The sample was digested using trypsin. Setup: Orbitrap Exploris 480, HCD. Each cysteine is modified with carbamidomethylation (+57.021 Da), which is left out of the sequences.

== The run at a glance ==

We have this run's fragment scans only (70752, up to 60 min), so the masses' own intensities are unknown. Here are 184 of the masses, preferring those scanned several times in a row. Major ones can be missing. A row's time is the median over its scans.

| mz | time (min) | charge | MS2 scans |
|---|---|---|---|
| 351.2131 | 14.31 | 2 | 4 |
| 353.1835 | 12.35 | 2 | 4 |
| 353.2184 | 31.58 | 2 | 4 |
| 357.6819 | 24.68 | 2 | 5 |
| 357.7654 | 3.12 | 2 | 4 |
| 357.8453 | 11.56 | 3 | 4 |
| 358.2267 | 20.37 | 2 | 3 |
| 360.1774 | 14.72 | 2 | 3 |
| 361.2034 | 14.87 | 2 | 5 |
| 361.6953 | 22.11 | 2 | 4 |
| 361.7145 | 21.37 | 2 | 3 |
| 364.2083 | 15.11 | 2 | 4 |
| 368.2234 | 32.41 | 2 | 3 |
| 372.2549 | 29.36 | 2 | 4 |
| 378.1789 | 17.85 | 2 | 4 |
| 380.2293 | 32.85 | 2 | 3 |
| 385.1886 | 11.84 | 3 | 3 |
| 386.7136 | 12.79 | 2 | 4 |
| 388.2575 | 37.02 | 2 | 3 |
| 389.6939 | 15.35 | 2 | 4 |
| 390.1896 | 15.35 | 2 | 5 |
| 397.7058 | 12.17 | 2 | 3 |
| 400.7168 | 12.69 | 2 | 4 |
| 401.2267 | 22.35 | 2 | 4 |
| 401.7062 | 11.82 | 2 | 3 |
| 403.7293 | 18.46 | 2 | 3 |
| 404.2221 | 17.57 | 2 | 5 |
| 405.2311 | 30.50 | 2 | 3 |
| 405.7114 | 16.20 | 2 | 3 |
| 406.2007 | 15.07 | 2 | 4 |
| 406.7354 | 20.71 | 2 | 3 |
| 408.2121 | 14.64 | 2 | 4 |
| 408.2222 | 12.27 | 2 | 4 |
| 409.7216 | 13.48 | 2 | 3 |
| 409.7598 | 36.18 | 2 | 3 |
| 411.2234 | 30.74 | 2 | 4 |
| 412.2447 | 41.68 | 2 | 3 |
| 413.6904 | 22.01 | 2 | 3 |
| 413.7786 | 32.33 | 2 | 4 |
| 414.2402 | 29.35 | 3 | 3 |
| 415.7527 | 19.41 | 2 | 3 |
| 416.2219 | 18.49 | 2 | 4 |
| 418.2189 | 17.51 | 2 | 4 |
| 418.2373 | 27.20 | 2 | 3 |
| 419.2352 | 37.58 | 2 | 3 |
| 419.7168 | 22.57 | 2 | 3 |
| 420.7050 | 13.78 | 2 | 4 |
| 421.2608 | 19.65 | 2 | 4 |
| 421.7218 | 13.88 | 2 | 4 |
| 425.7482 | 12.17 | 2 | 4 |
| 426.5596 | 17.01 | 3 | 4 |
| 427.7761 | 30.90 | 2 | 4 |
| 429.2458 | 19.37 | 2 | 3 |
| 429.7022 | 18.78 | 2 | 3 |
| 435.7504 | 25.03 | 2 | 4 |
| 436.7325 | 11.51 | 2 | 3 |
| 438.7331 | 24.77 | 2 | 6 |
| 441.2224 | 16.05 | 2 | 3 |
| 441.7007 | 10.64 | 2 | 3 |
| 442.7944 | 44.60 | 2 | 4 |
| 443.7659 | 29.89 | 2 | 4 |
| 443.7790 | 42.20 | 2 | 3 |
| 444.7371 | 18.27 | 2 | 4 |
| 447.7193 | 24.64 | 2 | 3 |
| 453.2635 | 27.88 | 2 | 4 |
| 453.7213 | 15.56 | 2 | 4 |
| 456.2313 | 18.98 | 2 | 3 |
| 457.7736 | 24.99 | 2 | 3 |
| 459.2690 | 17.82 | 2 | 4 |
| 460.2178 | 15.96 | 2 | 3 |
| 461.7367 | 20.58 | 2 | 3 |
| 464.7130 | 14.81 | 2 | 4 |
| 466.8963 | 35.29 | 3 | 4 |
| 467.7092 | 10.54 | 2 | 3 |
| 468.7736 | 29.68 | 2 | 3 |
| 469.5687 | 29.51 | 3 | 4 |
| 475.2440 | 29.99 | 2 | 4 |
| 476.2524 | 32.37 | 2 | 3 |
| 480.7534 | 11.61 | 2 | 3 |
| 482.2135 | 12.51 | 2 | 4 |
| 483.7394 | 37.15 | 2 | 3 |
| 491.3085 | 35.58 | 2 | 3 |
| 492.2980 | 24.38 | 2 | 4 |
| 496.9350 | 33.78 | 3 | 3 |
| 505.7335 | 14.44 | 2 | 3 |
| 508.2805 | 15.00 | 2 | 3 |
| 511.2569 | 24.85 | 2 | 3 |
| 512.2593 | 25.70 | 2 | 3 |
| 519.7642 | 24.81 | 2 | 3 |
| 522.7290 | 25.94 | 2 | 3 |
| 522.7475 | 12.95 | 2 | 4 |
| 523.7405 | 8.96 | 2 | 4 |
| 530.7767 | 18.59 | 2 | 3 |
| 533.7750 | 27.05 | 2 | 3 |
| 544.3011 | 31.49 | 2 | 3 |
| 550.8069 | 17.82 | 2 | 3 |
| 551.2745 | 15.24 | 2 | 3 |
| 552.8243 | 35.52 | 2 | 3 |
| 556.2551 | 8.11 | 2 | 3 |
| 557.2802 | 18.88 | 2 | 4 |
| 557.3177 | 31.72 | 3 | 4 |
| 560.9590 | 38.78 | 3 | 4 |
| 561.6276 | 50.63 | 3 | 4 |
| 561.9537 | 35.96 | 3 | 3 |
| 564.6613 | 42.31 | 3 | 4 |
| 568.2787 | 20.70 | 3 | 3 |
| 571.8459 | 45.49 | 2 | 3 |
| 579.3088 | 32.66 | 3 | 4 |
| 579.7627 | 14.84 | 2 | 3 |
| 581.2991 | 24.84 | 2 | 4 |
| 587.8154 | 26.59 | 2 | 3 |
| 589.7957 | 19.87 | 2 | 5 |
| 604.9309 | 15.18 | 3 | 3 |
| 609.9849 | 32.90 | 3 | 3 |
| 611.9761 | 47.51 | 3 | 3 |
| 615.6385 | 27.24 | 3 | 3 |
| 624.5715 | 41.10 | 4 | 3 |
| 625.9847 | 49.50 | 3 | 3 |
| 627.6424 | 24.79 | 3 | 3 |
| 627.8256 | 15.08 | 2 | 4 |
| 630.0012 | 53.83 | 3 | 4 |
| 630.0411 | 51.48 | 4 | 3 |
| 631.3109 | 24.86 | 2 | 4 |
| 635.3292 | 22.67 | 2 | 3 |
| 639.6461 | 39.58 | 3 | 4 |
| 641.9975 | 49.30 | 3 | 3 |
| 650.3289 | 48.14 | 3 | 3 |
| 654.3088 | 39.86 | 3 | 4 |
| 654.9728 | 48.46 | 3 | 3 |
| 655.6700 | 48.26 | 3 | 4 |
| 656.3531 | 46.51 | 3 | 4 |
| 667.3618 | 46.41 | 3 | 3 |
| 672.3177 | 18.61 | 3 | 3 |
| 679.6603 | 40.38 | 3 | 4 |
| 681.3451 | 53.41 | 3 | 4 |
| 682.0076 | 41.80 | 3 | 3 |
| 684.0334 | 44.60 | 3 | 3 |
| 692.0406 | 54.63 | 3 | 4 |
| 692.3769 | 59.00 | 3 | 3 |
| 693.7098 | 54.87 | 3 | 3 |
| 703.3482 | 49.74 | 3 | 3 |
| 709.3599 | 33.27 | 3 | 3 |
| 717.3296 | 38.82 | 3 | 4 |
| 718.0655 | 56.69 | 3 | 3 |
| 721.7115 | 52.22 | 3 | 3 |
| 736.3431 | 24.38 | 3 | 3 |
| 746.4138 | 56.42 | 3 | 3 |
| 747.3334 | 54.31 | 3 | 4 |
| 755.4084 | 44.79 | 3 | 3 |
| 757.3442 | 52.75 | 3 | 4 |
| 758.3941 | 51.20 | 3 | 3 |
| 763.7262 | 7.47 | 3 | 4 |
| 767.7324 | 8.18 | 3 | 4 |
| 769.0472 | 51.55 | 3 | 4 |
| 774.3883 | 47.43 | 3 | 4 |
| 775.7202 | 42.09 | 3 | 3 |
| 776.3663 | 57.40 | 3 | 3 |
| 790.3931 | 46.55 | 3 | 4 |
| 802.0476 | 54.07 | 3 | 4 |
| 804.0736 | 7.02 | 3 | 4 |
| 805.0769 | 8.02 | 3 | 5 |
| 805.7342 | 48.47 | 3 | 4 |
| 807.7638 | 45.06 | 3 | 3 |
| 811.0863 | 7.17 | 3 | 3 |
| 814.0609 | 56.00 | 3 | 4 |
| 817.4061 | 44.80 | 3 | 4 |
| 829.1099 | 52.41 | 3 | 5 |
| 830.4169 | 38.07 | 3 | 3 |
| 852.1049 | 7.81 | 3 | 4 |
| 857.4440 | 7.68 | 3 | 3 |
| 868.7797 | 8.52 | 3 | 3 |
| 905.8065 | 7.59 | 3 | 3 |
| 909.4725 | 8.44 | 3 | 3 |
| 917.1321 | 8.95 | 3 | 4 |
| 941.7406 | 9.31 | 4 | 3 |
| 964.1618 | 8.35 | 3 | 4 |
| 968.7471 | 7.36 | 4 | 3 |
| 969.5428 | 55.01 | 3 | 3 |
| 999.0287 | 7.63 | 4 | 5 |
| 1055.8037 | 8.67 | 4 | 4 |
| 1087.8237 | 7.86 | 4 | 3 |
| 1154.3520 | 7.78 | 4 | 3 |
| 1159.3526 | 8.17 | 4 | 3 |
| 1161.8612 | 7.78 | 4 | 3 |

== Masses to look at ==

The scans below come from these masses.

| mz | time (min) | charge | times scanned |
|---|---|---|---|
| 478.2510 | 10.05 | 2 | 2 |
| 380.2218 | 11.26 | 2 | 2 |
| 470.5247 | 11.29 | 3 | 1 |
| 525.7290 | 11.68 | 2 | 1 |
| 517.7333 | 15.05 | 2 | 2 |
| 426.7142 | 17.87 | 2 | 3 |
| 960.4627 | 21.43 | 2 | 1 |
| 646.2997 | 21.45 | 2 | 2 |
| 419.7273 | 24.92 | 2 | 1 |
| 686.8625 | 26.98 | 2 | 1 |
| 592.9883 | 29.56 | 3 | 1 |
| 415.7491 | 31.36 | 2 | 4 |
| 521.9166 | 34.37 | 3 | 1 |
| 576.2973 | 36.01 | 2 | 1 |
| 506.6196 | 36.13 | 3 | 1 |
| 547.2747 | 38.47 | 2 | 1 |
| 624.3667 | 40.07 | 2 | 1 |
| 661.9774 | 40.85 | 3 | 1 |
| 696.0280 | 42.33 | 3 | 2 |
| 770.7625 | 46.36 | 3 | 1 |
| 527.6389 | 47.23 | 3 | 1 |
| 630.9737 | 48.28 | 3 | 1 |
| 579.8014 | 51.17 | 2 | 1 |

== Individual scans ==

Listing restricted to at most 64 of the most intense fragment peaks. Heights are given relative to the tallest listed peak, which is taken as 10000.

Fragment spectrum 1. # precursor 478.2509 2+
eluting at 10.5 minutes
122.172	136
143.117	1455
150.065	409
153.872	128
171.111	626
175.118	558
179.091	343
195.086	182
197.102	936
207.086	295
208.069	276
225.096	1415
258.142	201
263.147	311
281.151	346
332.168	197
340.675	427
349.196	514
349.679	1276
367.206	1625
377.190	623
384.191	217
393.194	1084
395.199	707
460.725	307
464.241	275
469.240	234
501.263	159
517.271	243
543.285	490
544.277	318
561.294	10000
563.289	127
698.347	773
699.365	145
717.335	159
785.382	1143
First choice: GLSHPTTSR (very strong, 99%)
Ions assigned: [(143.12, "a2"), (171.11, "b2"), (175.12, "y1"), (197.10, "internal SH-CO"), (207.09, "internal SH-H2O"), (225.10, "internal SH"), (258.14, "b3"), (281.15, "y5++"), (340.68, "y6-H2O++"), (349.68, "y6++"), (367.21, "a4"), (377.19, "b4-H2O"), (384.19, "y7-H2O++"), (393.19, "y7++"), (395.20, "b4"), (464.24, "y4"), (469.24, "parent-H2O++"), (543.29, "y5-H2O"), (561.29, "y5"), (698.35, "y6"), (785.38, "y7")]

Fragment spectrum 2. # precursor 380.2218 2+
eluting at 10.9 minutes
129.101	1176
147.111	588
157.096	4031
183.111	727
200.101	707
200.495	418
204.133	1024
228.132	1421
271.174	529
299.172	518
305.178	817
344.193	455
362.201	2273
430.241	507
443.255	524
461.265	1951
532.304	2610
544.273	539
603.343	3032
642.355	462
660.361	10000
First choice: VGAAVGTGK (very strong, 99%)
Ions assigned: [(129.10, "a2"), (147.11, "y1"), (157.10, "b2"), (200.10, "internal GAA"), (204.13, "y2"), (228.13, "b3"), (271.17, "a4"), (299.17, "b4"), (305.18, "y3"), (344.19, "y4-H2O"), (362.20, "y4"), (443.26, "y5-H2O"), (461.27, "y5"), (532.30, "y6"), (603.34, "y7"), (642.36, "y8-H2O"), (660.36, "y8")]

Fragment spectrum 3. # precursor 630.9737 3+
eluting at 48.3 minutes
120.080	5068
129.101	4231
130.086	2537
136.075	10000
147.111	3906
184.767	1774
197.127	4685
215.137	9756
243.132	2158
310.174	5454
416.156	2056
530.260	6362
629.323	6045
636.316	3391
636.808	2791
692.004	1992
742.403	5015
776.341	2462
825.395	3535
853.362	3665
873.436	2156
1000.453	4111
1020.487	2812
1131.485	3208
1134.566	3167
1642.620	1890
First choice: ELVDYHNFMLVGYYK (very strong, 99%)
Ions assigned: [(120.08, "immonium F"), (129.10, "y1-H2O"), (130.09, "y1-NH3"), (136.08, "immonium Y"), (147.11, "y1"), (215.14, "a2"), (243.13, "b2"), (310.17, "y2"), (416.16, "internal DYH"), (530.26, "y4"), (629.32, "y5"), (636.32, "y10++"), (742.40, "y6"), (853.36, "b7-H2O"), (873.44, "y7"), (1000.45, "b8-H2O"), (1131.49, "b9-H2O"), (1134.57, "y9")]

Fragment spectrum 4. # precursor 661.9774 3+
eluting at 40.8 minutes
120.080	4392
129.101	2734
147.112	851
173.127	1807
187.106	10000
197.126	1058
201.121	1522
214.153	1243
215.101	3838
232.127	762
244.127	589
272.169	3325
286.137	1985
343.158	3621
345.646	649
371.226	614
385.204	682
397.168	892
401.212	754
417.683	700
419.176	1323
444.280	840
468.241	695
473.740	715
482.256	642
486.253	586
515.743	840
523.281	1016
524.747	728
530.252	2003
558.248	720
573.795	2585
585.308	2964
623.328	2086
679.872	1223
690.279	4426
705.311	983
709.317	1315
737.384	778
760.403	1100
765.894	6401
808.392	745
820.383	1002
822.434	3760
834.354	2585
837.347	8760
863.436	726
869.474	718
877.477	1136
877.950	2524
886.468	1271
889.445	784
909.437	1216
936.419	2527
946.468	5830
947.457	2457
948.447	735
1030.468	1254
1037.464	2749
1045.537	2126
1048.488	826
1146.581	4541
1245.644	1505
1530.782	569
First choice: unassigned

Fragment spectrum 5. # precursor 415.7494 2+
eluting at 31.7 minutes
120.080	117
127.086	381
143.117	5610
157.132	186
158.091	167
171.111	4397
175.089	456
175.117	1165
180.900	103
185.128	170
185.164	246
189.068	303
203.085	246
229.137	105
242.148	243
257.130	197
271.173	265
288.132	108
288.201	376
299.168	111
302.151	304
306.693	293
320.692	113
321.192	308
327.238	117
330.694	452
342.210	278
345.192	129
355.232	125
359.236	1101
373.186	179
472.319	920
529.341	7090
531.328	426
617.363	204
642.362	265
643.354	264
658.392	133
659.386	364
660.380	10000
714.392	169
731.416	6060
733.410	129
First choice: VAMGLALR (very strong, 99%)
Ions assigned: [(143.12, "a2"), (157.13, "internal LA-CO"), (158.09, "y1-NH3"), (171.11, "b2"), (175.09, "internal AM-CO"), (175.12, "y1"), (185.13, "internal LA"), (189.07, "internal MG"), (203.09, "internal AM"), (242.15, "internal GLA"), (271.17, "y2-NH3"), (288.20, "y2"), (302.15, "b3"), (330.69, "y6++"), (342.21, "y3-NH3"), (355.23, "internal GLAL"), (359.24, "y3"), (373.19, "internal AMGL"), (472.32, "y4"), (529.34, "y5"), (643.35, "y6-NH3"), (660.38, "y6"), (714.39, "y7-NH3"), (731.42, "y7")]

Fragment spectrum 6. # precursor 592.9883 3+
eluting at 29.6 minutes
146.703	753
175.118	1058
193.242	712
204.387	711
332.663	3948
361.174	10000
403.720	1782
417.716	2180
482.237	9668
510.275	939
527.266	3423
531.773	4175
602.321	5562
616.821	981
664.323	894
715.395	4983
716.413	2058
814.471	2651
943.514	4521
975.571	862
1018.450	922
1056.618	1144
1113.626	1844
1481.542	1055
First choice: RNNAAHGIEVIGEQLR (very strong, 99%)
Ions assigned: [(175.12, "y1"), (332.66, "b6++"), (361.17, "b7++"), (417.72, "b8++"), (482.24, "b9++"), (527.27, "b5"), (531.77, "b10++"), (602.32, "y5"), (616.82, "b12++"), (664.32, "b6"), (715.40, "y6"), (814.47, "y7"), (943.51, "y8"), (1113.63, "y10")]

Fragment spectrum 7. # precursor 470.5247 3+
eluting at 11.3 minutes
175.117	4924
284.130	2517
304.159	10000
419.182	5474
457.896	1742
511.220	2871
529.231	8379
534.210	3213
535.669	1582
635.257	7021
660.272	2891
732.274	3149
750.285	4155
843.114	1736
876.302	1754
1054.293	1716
First choice: ERENMDTDDER (very strong, 99%)
Ions assigned: [(175.12, "y1"), (304.16, "y2"), (419.18, "y3"), (511.22, "b4-H2O"), (529.23, "b4"), (534.21, "y4"), (635.26, "y5"), (660.27, "b5"), (732.27, "y6-H2O"), (750.29, "y6")]

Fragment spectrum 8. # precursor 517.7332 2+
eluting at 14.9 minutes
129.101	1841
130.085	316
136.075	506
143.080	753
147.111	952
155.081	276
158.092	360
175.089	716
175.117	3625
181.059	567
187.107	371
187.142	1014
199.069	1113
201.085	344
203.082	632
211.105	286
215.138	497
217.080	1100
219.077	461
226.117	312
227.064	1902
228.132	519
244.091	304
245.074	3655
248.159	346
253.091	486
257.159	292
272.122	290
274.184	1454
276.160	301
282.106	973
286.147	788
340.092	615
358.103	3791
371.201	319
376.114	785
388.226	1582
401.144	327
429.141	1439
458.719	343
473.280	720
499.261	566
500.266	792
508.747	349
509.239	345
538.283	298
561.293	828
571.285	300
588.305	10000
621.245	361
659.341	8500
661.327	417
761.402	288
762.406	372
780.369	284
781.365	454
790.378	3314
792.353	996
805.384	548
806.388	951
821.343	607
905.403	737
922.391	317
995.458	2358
First choice: EDMAAENVR (very strong, 99%)
Ions assigned: [(143.08, "internal AA"), (158.09, "y1-NH3"), (175.09, "internal MA-CO"), (175.12, "y1"), (201.09, "internal AE"), (203.08, "internal MA"), (217.08, "a2"), (227.06, "b2-H2O"), (244.09, "internal EN"), (245.07, "b2"), (257.16, "y2-NH3"), (272.12, "internal AAE"), (274.18, "y2"), (358.10, "b3-H2O"), (371.20, "y3-NH3"), (376.11, "b3"), (388.23, "y3"), (429.14, "b4-H2O"), (499.26, "y4-H2O"), (588.31, "y5"), (659.34, "y6"), (790.38, "y7"), (905.40, "y8")]

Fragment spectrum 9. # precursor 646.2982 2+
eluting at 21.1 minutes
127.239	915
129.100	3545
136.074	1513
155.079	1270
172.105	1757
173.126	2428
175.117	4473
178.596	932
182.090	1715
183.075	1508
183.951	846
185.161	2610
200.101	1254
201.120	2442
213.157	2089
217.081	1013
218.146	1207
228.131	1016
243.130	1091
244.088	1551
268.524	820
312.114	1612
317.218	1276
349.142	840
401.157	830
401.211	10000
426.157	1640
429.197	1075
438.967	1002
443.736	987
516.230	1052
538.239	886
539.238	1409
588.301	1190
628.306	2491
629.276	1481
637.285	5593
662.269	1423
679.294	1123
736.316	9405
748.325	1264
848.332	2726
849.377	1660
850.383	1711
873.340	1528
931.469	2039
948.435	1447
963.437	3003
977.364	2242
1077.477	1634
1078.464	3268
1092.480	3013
First choice: QAENIGYDPER (very strong, 99%)
Ions assigned: [(136.07, "immonium Y"), (172.11, "a2"), (175.12, "y1"), (182.09, "b2-H2O"), (183.08, "b2-NH3"), (200.10, "b2"), (228.13, "internal NI"), (244.09, "internal EN"), (312.11, "b3-NH3"), (401.21, "y3"), (426.16, "b4-NH3"), (516.23, "y4"), (538.24, "y9-NH3++"), (539.24, "b5-NH3"), (637.29, "parent-H2O++"), (662.27, "y5-NH3"), (679.29, "y5"), (736.32, "y6"), (963.44, "y8"), (1092.48, "y9")]

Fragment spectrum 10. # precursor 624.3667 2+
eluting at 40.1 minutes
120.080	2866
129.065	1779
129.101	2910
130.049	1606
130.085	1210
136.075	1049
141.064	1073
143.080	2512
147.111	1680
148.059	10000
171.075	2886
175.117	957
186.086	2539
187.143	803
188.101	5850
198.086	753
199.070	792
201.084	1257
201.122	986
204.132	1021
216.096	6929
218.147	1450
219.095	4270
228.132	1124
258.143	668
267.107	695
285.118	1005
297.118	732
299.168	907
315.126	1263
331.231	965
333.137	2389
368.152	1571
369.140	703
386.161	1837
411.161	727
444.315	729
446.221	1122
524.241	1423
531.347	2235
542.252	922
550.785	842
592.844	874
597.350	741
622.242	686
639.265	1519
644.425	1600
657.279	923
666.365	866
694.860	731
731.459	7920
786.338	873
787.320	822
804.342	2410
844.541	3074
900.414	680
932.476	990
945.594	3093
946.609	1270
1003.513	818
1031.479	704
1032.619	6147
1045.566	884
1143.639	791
First choice: NTSTISISLLAK (very strong, 99%)
Ions assigned: [(129.10, "y1-H2O"), (130.09, "y1-NH3"), (147.11, "y1"), (188.10, "a2"), (198.09, "b2-H2O"), (199.07, "b2-NH3"), (201.12, "y2-NH3"), (216.10, "b2"), (218.15, "y2"), (285.12, "b3-H2O"), (331.23, "y3"), (386.16, "b4-H2O"), (444.32, "y4"), (531.35, "y5"), (644.43, "y6"), (731.46, "y7"), (844.54, "y8"), (945.59, "y9"), (1032.62, "y10")]

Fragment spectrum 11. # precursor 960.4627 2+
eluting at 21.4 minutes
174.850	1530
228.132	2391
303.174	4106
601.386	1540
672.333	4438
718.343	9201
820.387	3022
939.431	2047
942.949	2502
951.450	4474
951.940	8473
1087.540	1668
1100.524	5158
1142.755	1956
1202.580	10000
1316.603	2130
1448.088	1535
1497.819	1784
First choice: AVGYGESRPVADNATEAGR (strong, 90%)
Ions assigned: [(228.13, "b3"), (303.17, "y3"), (672.33, "y13++"), (718.34, "y7"), (820.39, "b8"), (951.45, "parent-H2O++"), (951.94, "parent-NH3++"), (1087.54, "b11"), (1100.52, "y11"), (1202.58, "b12"), (1316.60, "b13")]

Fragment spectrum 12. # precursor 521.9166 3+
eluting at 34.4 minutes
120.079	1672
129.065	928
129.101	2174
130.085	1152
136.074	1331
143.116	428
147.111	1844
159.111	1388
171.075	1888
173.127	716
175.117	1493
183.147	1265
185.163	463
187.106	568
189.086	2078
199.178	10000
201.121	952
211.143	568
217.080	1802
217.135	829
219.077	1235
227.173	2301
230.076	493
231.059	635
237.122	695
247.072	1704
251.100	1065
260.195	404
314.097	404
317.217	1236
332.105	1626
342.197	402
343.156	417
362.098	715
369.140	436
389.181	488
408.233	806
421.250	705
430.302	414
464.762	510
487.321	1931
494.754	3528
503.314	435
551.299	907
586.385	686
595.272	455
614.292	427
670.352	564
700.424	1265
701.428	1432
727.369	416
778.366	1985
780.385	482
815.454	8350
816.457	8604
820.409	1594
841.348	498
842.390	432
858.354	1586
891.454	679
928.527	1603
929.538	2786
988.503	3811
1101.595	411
First choice: TDDMLPICDKLDK (very strong, 99%)
Ions assigned: [(129.10, "y1-H2O"), (130.09, "y1-NH3"), (147.11, "y1"), (189.09, "a2"), (217.08, "b2"), (314.10, "b3-H2O"), (332.11, "b3"), (362.10, "internal DDM"), (494.75, "y8++"), (503.31, "y4"), (551.30, "y9++"), (614.29, "internal PICDK"), (727.37, "internal PICDKL"), (778.37, "y6"), (891.45, "y7"), (988.50, "y8"), (1101.60, "y9")]
Probable second peptide in the scan: IIDNVGLGLK (2+), giving b2 227.17, y2 260.20, y3 317.22, b3 342.20, y4 430.30, y5 487.32, y6 586.39, y7 700.42, y8 815.45

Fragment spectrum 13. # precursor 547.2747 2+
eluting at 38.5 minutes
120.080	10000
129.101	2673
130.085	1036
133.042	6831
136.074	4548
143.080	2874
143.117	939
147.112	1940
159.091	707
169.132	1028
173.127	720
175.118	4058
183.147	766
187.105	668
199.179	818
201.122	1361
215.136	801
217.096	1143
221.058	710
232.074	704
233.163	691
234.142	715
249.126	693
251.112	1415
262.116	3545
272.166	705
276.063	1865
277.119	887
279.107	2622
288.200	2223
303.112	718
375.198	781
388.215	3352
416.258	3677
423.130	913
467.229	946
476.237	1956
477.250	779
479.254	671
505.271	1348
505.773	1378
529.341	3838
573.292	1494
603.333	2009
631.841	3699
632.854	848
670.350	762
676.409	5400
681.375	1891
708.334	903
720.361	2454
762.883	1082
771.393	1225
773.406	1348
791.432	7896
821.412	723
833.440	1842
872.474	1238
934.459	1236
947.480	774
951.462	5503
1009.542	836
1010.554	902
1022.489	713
First choice: AACDFLQLR (very strong, 99%)
Ions assigned: [(120.08, "immonium F"), (133.04, "immonium C(cam)"), (143.08, "b2"), (175.12, "y1"), (232.07, "internal AC"), (276.06, "internal CD"), (288.20, "y2"), (303.11, "b3"), (416.26, "y3"), (423.13, "internal CDF"), (467.23, "y7-H2O++"), (476.24, "y7++"), (529.34, "y4"), (676.41, "y5"), (791.43, "y6"), (951.46, "y7"), (1022.49, "y8")]

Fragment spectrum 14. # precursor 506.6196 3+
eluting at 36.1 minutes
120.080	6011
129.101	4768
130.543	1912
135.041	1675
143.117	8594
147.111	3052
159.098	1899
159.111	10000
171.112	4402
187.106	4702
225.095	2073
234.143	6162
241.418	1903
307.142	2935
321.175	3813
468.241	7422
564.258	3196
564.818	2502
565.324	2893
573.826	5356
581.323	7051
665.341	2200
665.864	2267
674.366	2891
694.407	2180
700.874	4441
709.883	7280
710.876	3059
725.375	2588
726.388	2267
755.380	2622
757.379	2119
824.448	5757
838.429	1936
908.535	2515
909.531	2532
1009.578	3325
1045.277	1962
First choice: VANSHTTLLLFSSK (strong, 90%)
Ions assigned: [(120.08, "immonium F"), (129.10, "y1-H2O"), (143.12, "a2"), (147.11, "y1"), (171.11, "b2"), (225.10, "internal SH"), (234.14, "y2"), (321.18, "y3"), (468.24, "y4"), (564.82, "y10-H2O++"), (565.32, "y10-H2O++ isotope"), (573.83, "y10++"), (581.32, "y5"), (674.37, "y12++"), (694.41, "y6"), (700.87, "y13-H2O++"), (709.88, "y13++"), (908.54, "y8"), (909.53, "y8 isotope"), (1009.58, "y9")]

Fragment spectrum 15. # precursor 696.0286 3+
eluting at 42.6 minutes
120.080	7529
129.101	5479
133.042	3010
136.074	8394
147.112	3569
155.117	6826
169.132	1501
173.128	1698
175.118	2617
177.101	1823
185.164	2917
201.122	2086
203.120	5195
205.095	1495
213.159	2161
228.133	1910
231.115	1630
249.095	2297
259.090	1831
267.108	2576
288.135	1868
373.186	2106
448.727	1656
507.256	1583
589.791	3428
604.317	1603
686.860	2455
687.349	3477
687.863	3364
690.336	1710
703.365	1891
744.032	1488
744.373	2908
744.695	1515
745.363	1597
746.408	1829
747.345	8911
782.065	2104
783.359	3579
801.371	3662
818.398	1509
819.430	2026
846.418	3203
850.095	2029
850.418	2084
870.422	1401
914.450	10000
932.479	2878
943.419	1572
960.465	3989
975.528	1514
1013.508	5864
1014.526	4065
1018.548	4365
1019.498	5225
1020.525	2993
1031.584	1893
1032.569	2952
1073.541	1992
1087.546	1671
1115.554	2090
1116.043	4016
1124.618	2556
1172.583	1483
First choice: none found

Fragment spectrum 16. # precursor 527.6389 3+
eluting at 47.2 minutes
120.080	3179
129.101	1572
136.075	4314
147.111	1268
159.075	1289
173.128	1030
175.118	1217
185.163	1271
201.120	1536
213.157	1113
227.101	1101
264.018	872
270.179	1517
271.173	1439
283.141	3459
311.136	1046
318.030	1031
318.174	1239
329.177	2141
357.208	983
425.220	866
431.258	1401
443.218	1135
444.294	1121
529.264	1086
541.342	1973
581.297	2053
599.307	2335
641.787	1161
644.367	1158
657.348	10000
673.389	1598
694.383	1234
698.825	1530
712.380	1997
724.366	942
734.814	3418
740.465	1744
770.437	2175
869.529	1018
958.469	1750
First choice: TGAAAAVGLVLPELNGK (very strong, 99%)
Ions assigned: [(129.10, "y1-H2O"), (147.11, "y1"), (159.08, "b2"), (185.16, "internal LV-CO"), (213.16, "internal LV"), (227.10, "internal PE"), (270.18, "internal VGL"), (283.14, "b4-H2O"), (318.17, "y3"), (329.18, "y6++"), (431.26, "y4"), (443.22, "b6"), (581.30, "b8-H2O"), (599.31, "b8"), (657.35, "y6"), (694.38, "b9-H2O"), (712.38, "b9"), (770.44, "y7")]

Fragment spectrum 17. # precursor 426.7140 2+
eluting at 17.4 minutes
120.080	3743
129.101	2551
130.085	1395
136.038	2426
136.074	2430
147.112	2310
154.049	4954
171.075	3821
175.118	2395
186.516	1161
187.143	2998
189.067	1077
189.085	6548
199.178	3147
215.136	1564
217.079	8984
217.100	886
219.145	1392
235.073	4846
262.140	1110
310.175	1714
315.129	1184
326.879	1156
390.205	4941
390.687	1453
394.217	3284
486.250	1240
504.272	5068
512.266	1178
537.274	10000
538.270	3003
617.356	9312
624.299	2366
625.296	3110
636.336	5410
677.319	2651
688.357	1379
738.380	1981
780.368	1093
First choice: no peptide assigned

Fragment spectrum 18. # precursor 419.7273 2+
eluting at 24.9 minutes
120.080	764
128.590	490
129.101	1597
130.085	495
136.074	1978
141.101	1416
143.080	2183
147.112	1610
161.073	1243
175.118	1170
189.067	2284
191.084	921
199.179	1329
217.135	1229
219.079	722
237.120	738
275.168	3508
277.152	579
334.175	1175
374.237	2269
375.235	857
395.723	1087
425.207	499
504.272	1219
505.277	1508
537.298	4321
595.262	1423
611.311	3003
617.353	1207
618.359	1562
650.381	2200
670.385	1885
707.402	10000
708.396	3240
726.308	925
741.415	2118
First choice: MGIYVGAK (very strong, 99%)
Ions assigned: [(129.10, "y1-H2O"), (130.09, "y1-NH3"), (136.07, "immonium Y"), (147.11, "y1"), (161.07, "a2"), (189.07, "b2"), (275.17, "y3"), (277.15, "internal IY"), (334.18, "internal GIY"), (374.24, "y4"), (537.30, "y5"), (650.38, "y6"), (707.40, "y7")]

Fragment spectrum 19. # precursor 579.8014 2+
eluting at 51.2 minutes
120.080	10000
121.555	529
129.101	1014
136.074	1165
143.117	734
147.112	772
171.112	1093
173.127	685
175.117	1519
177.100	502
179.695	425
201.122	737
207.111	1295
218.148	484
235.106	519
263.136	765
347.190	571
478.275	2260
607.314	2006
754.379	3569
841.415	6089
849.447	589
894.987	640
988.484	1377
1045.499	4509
First choice: LGFSFEGVFR (very strong, 99%)
Ions assigned: [(120.08, "immonium F"), (143.12, "a2"), (171.11, "b2"), (175.12, "y1"), (207.11, "internal FS-CO"), (235.11, "internal FS"), (478.28, "y4"), (607.31, "y5"), (754.38, "y6"), (841.42, "y7"), (988.48, "y8"), (1045.50, "y9")]

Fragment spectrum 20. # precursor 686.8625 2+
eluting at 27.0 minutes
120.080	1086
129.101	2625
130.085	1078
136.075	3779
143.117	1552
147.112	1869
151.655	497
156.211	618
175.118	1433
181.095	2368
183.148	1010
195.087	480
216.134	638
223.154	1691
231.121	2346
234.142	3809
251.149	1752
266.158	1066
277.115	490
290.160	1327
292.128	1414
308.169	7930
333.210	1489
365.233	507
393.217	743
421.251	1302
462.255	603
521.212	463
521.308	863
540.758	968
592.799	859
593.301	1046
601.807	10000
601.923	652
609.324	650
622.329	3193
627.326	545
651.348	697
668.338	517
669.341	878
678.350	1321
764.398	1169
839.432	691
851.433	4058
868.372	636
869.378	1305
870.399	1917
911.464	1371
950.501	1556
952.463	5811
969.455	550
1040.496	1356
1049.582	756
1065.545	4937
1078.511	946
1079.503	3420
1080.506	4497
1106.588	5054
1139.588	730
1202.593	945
First choice: AVHINTQFEVSK (very strong, 99%)
Ions assigned: [(120.08, "immonium F"), (129.10, "y1-H2O"), (130.09, "y1-NH3"), (143.12, "a2"), (147.11, "y1"), (216.13, "y2-H2O"), (223.15, "internal HI-CO"), (234.14, "y2"), (251.15, "internal HI"), (277.12, "internal FE"), (290.16, "b3-H2O"), (308.17, "b3"), (333.21, "y3"), (421.25, "b4"), (462.26, "y4"), (592.80, "y10-H2O++"), (593.30, "y10-NH3++"), (601.81, "y10++"), (609.32, "y5"), (651.35, "y11++"), (678.35, "parent-NH3++"), (764.40, "b7"), (911.46, "b8"), (952.46, "y8"), (1040.50, "b9"), (1065.55, "y9"), (1139.59, "b10"), (1202.59, "y10")]

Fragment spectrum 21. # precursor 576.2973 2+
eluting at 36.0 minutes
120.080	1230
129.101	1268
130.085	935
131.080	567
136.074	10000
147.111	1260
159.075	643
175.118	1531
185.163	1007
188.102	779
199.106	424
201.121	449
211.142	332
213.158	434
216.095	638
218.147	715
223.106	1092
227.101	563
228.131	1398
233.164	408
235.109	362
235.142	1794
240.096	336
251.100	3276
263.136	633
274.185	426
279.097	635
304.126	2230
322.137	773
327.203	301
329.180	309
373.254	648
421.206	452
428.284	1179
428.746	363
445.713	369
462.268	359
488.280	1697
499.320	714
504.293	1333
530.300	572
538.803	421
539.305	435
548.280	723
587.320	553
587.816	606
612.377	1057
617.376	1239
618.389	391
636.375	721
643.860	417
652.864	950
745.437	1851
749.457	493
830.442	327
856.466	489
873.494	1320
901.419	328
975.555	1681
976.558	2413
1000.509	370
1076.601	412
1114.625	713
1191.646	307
First choice: DYQQLMVVR (very strong, 99%)
Ions assigned: [(136.07, "immonium Y"), (175.12, "y1"), (251.10, "a2"), (274.19, "y2"), (279.10, "b2"), (373.25, "y3"), (504.29, "y4"), (617.38, "y5"), (745.44, "y6"), (856.47, "y7-NH3"), (873.49, "y7")]

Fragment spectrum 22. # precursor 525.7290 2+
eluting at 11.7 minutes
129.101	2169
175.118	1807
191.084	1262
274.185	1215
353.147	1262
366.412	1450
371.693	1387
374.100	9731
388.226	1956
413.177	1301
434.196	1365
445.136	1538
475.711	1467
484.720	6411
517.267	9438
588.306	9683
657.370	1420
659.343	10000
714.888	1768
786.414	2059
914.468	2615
Relative to scan 8, this peptide measures about 15.99 Da heavier. Shared peaks include scan 8's y1, y2, y3, y5 and y6.
First choice: EDM[Oxidation]AAENVR (very strong, 99%)
Ions assigned: [(175.12, "y1"), (274.19, "y2"), (374.10, "b3-H2O"), (388.23, "y3"), (445.14, "b4-H2O"), (517.27, "y4"), (588.31, "y5"), (659.34, "y6")]

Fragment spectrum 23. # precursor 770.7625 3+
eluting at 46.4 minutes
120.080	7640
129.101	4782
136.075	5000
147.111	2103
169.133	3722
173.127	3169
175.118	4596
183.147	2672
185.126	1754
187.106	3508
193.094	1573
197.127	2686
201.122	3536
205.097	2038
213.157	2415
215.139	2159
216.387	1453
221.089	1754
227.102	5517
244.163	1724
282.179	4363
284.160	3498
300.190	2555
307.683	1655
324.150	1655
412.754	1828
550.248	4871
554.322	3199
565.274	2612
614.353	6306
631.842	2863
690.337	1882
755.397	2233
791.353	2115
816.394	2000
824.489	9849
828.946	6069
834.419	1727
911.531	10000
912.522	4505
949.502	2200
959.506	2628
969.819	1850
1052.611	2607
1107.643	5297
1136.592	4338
First choice: VLSLPGSPPEPEPVSPLPTQLR (strong, 90%)
Ions assigned: [(175.12, "y1"), (213.16, "b2"), (282.18, "b3-H2O"), (284.16, "internal PVS"), (300.19, "b3"), (307.68, "y5++"), (412.75, "y7++"), (550.25, "internal PPEPE"), (554.32, "y10++"), (614.35, "y5"), (824.49, "y7"), (828.95, "y15++"), (911.53, "y8"), (949.50, "y18++"), (959.51, "b10-H2O"), (1107.64, "y10")]

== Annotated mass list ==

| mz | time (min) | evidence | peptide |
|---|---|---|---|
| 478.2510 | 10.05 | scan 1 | GLSHPTTSR |
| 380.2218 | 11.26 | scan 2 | VGAAVGTGK |
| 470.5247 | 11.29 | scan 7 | ERENMDTDDER |
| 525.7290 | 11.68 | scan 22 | EDM[Oxidation]AAENVR |
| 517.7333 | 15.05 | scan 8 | EDMAAENVR |
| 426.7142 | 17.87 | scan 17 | unknown |
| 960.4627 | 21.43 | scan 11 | AVGYGESRPVADNATEAGR |
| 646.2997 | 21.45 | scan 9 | QAENIGYDPER |
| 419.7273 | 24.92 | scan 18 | MGIYVGAK |
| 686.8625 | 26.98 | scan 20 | AVHINTQFEVSK |
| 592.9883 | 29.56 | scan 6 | RNNAAHGIEVIGEQLR |
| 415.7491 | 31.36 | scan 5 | VAMGLALR |
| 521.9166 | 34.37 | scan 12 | TDDMLPICDKLDK |
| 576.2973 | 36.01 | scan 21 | DYQQLMVVR |
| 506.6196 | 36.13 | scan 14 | VANSHTTLLLFSSK |
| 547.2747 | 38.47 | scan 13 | AACDFLQLR |
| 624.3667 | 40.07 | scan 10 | NTSTISISLLAK |
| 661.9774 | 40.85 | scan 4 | unknown |
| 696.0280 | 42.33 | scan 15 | unknown |
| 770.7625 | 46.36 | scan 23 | VLSLPGSPPEPEPVSPLPTQLR |
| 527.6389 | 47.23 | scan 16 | TGAAAAVGLVLPELNGK |
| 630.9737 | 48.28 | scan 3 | ELVDYHNFMLVGYYK |
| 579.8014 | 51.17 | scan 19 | LGFSFEGVFR |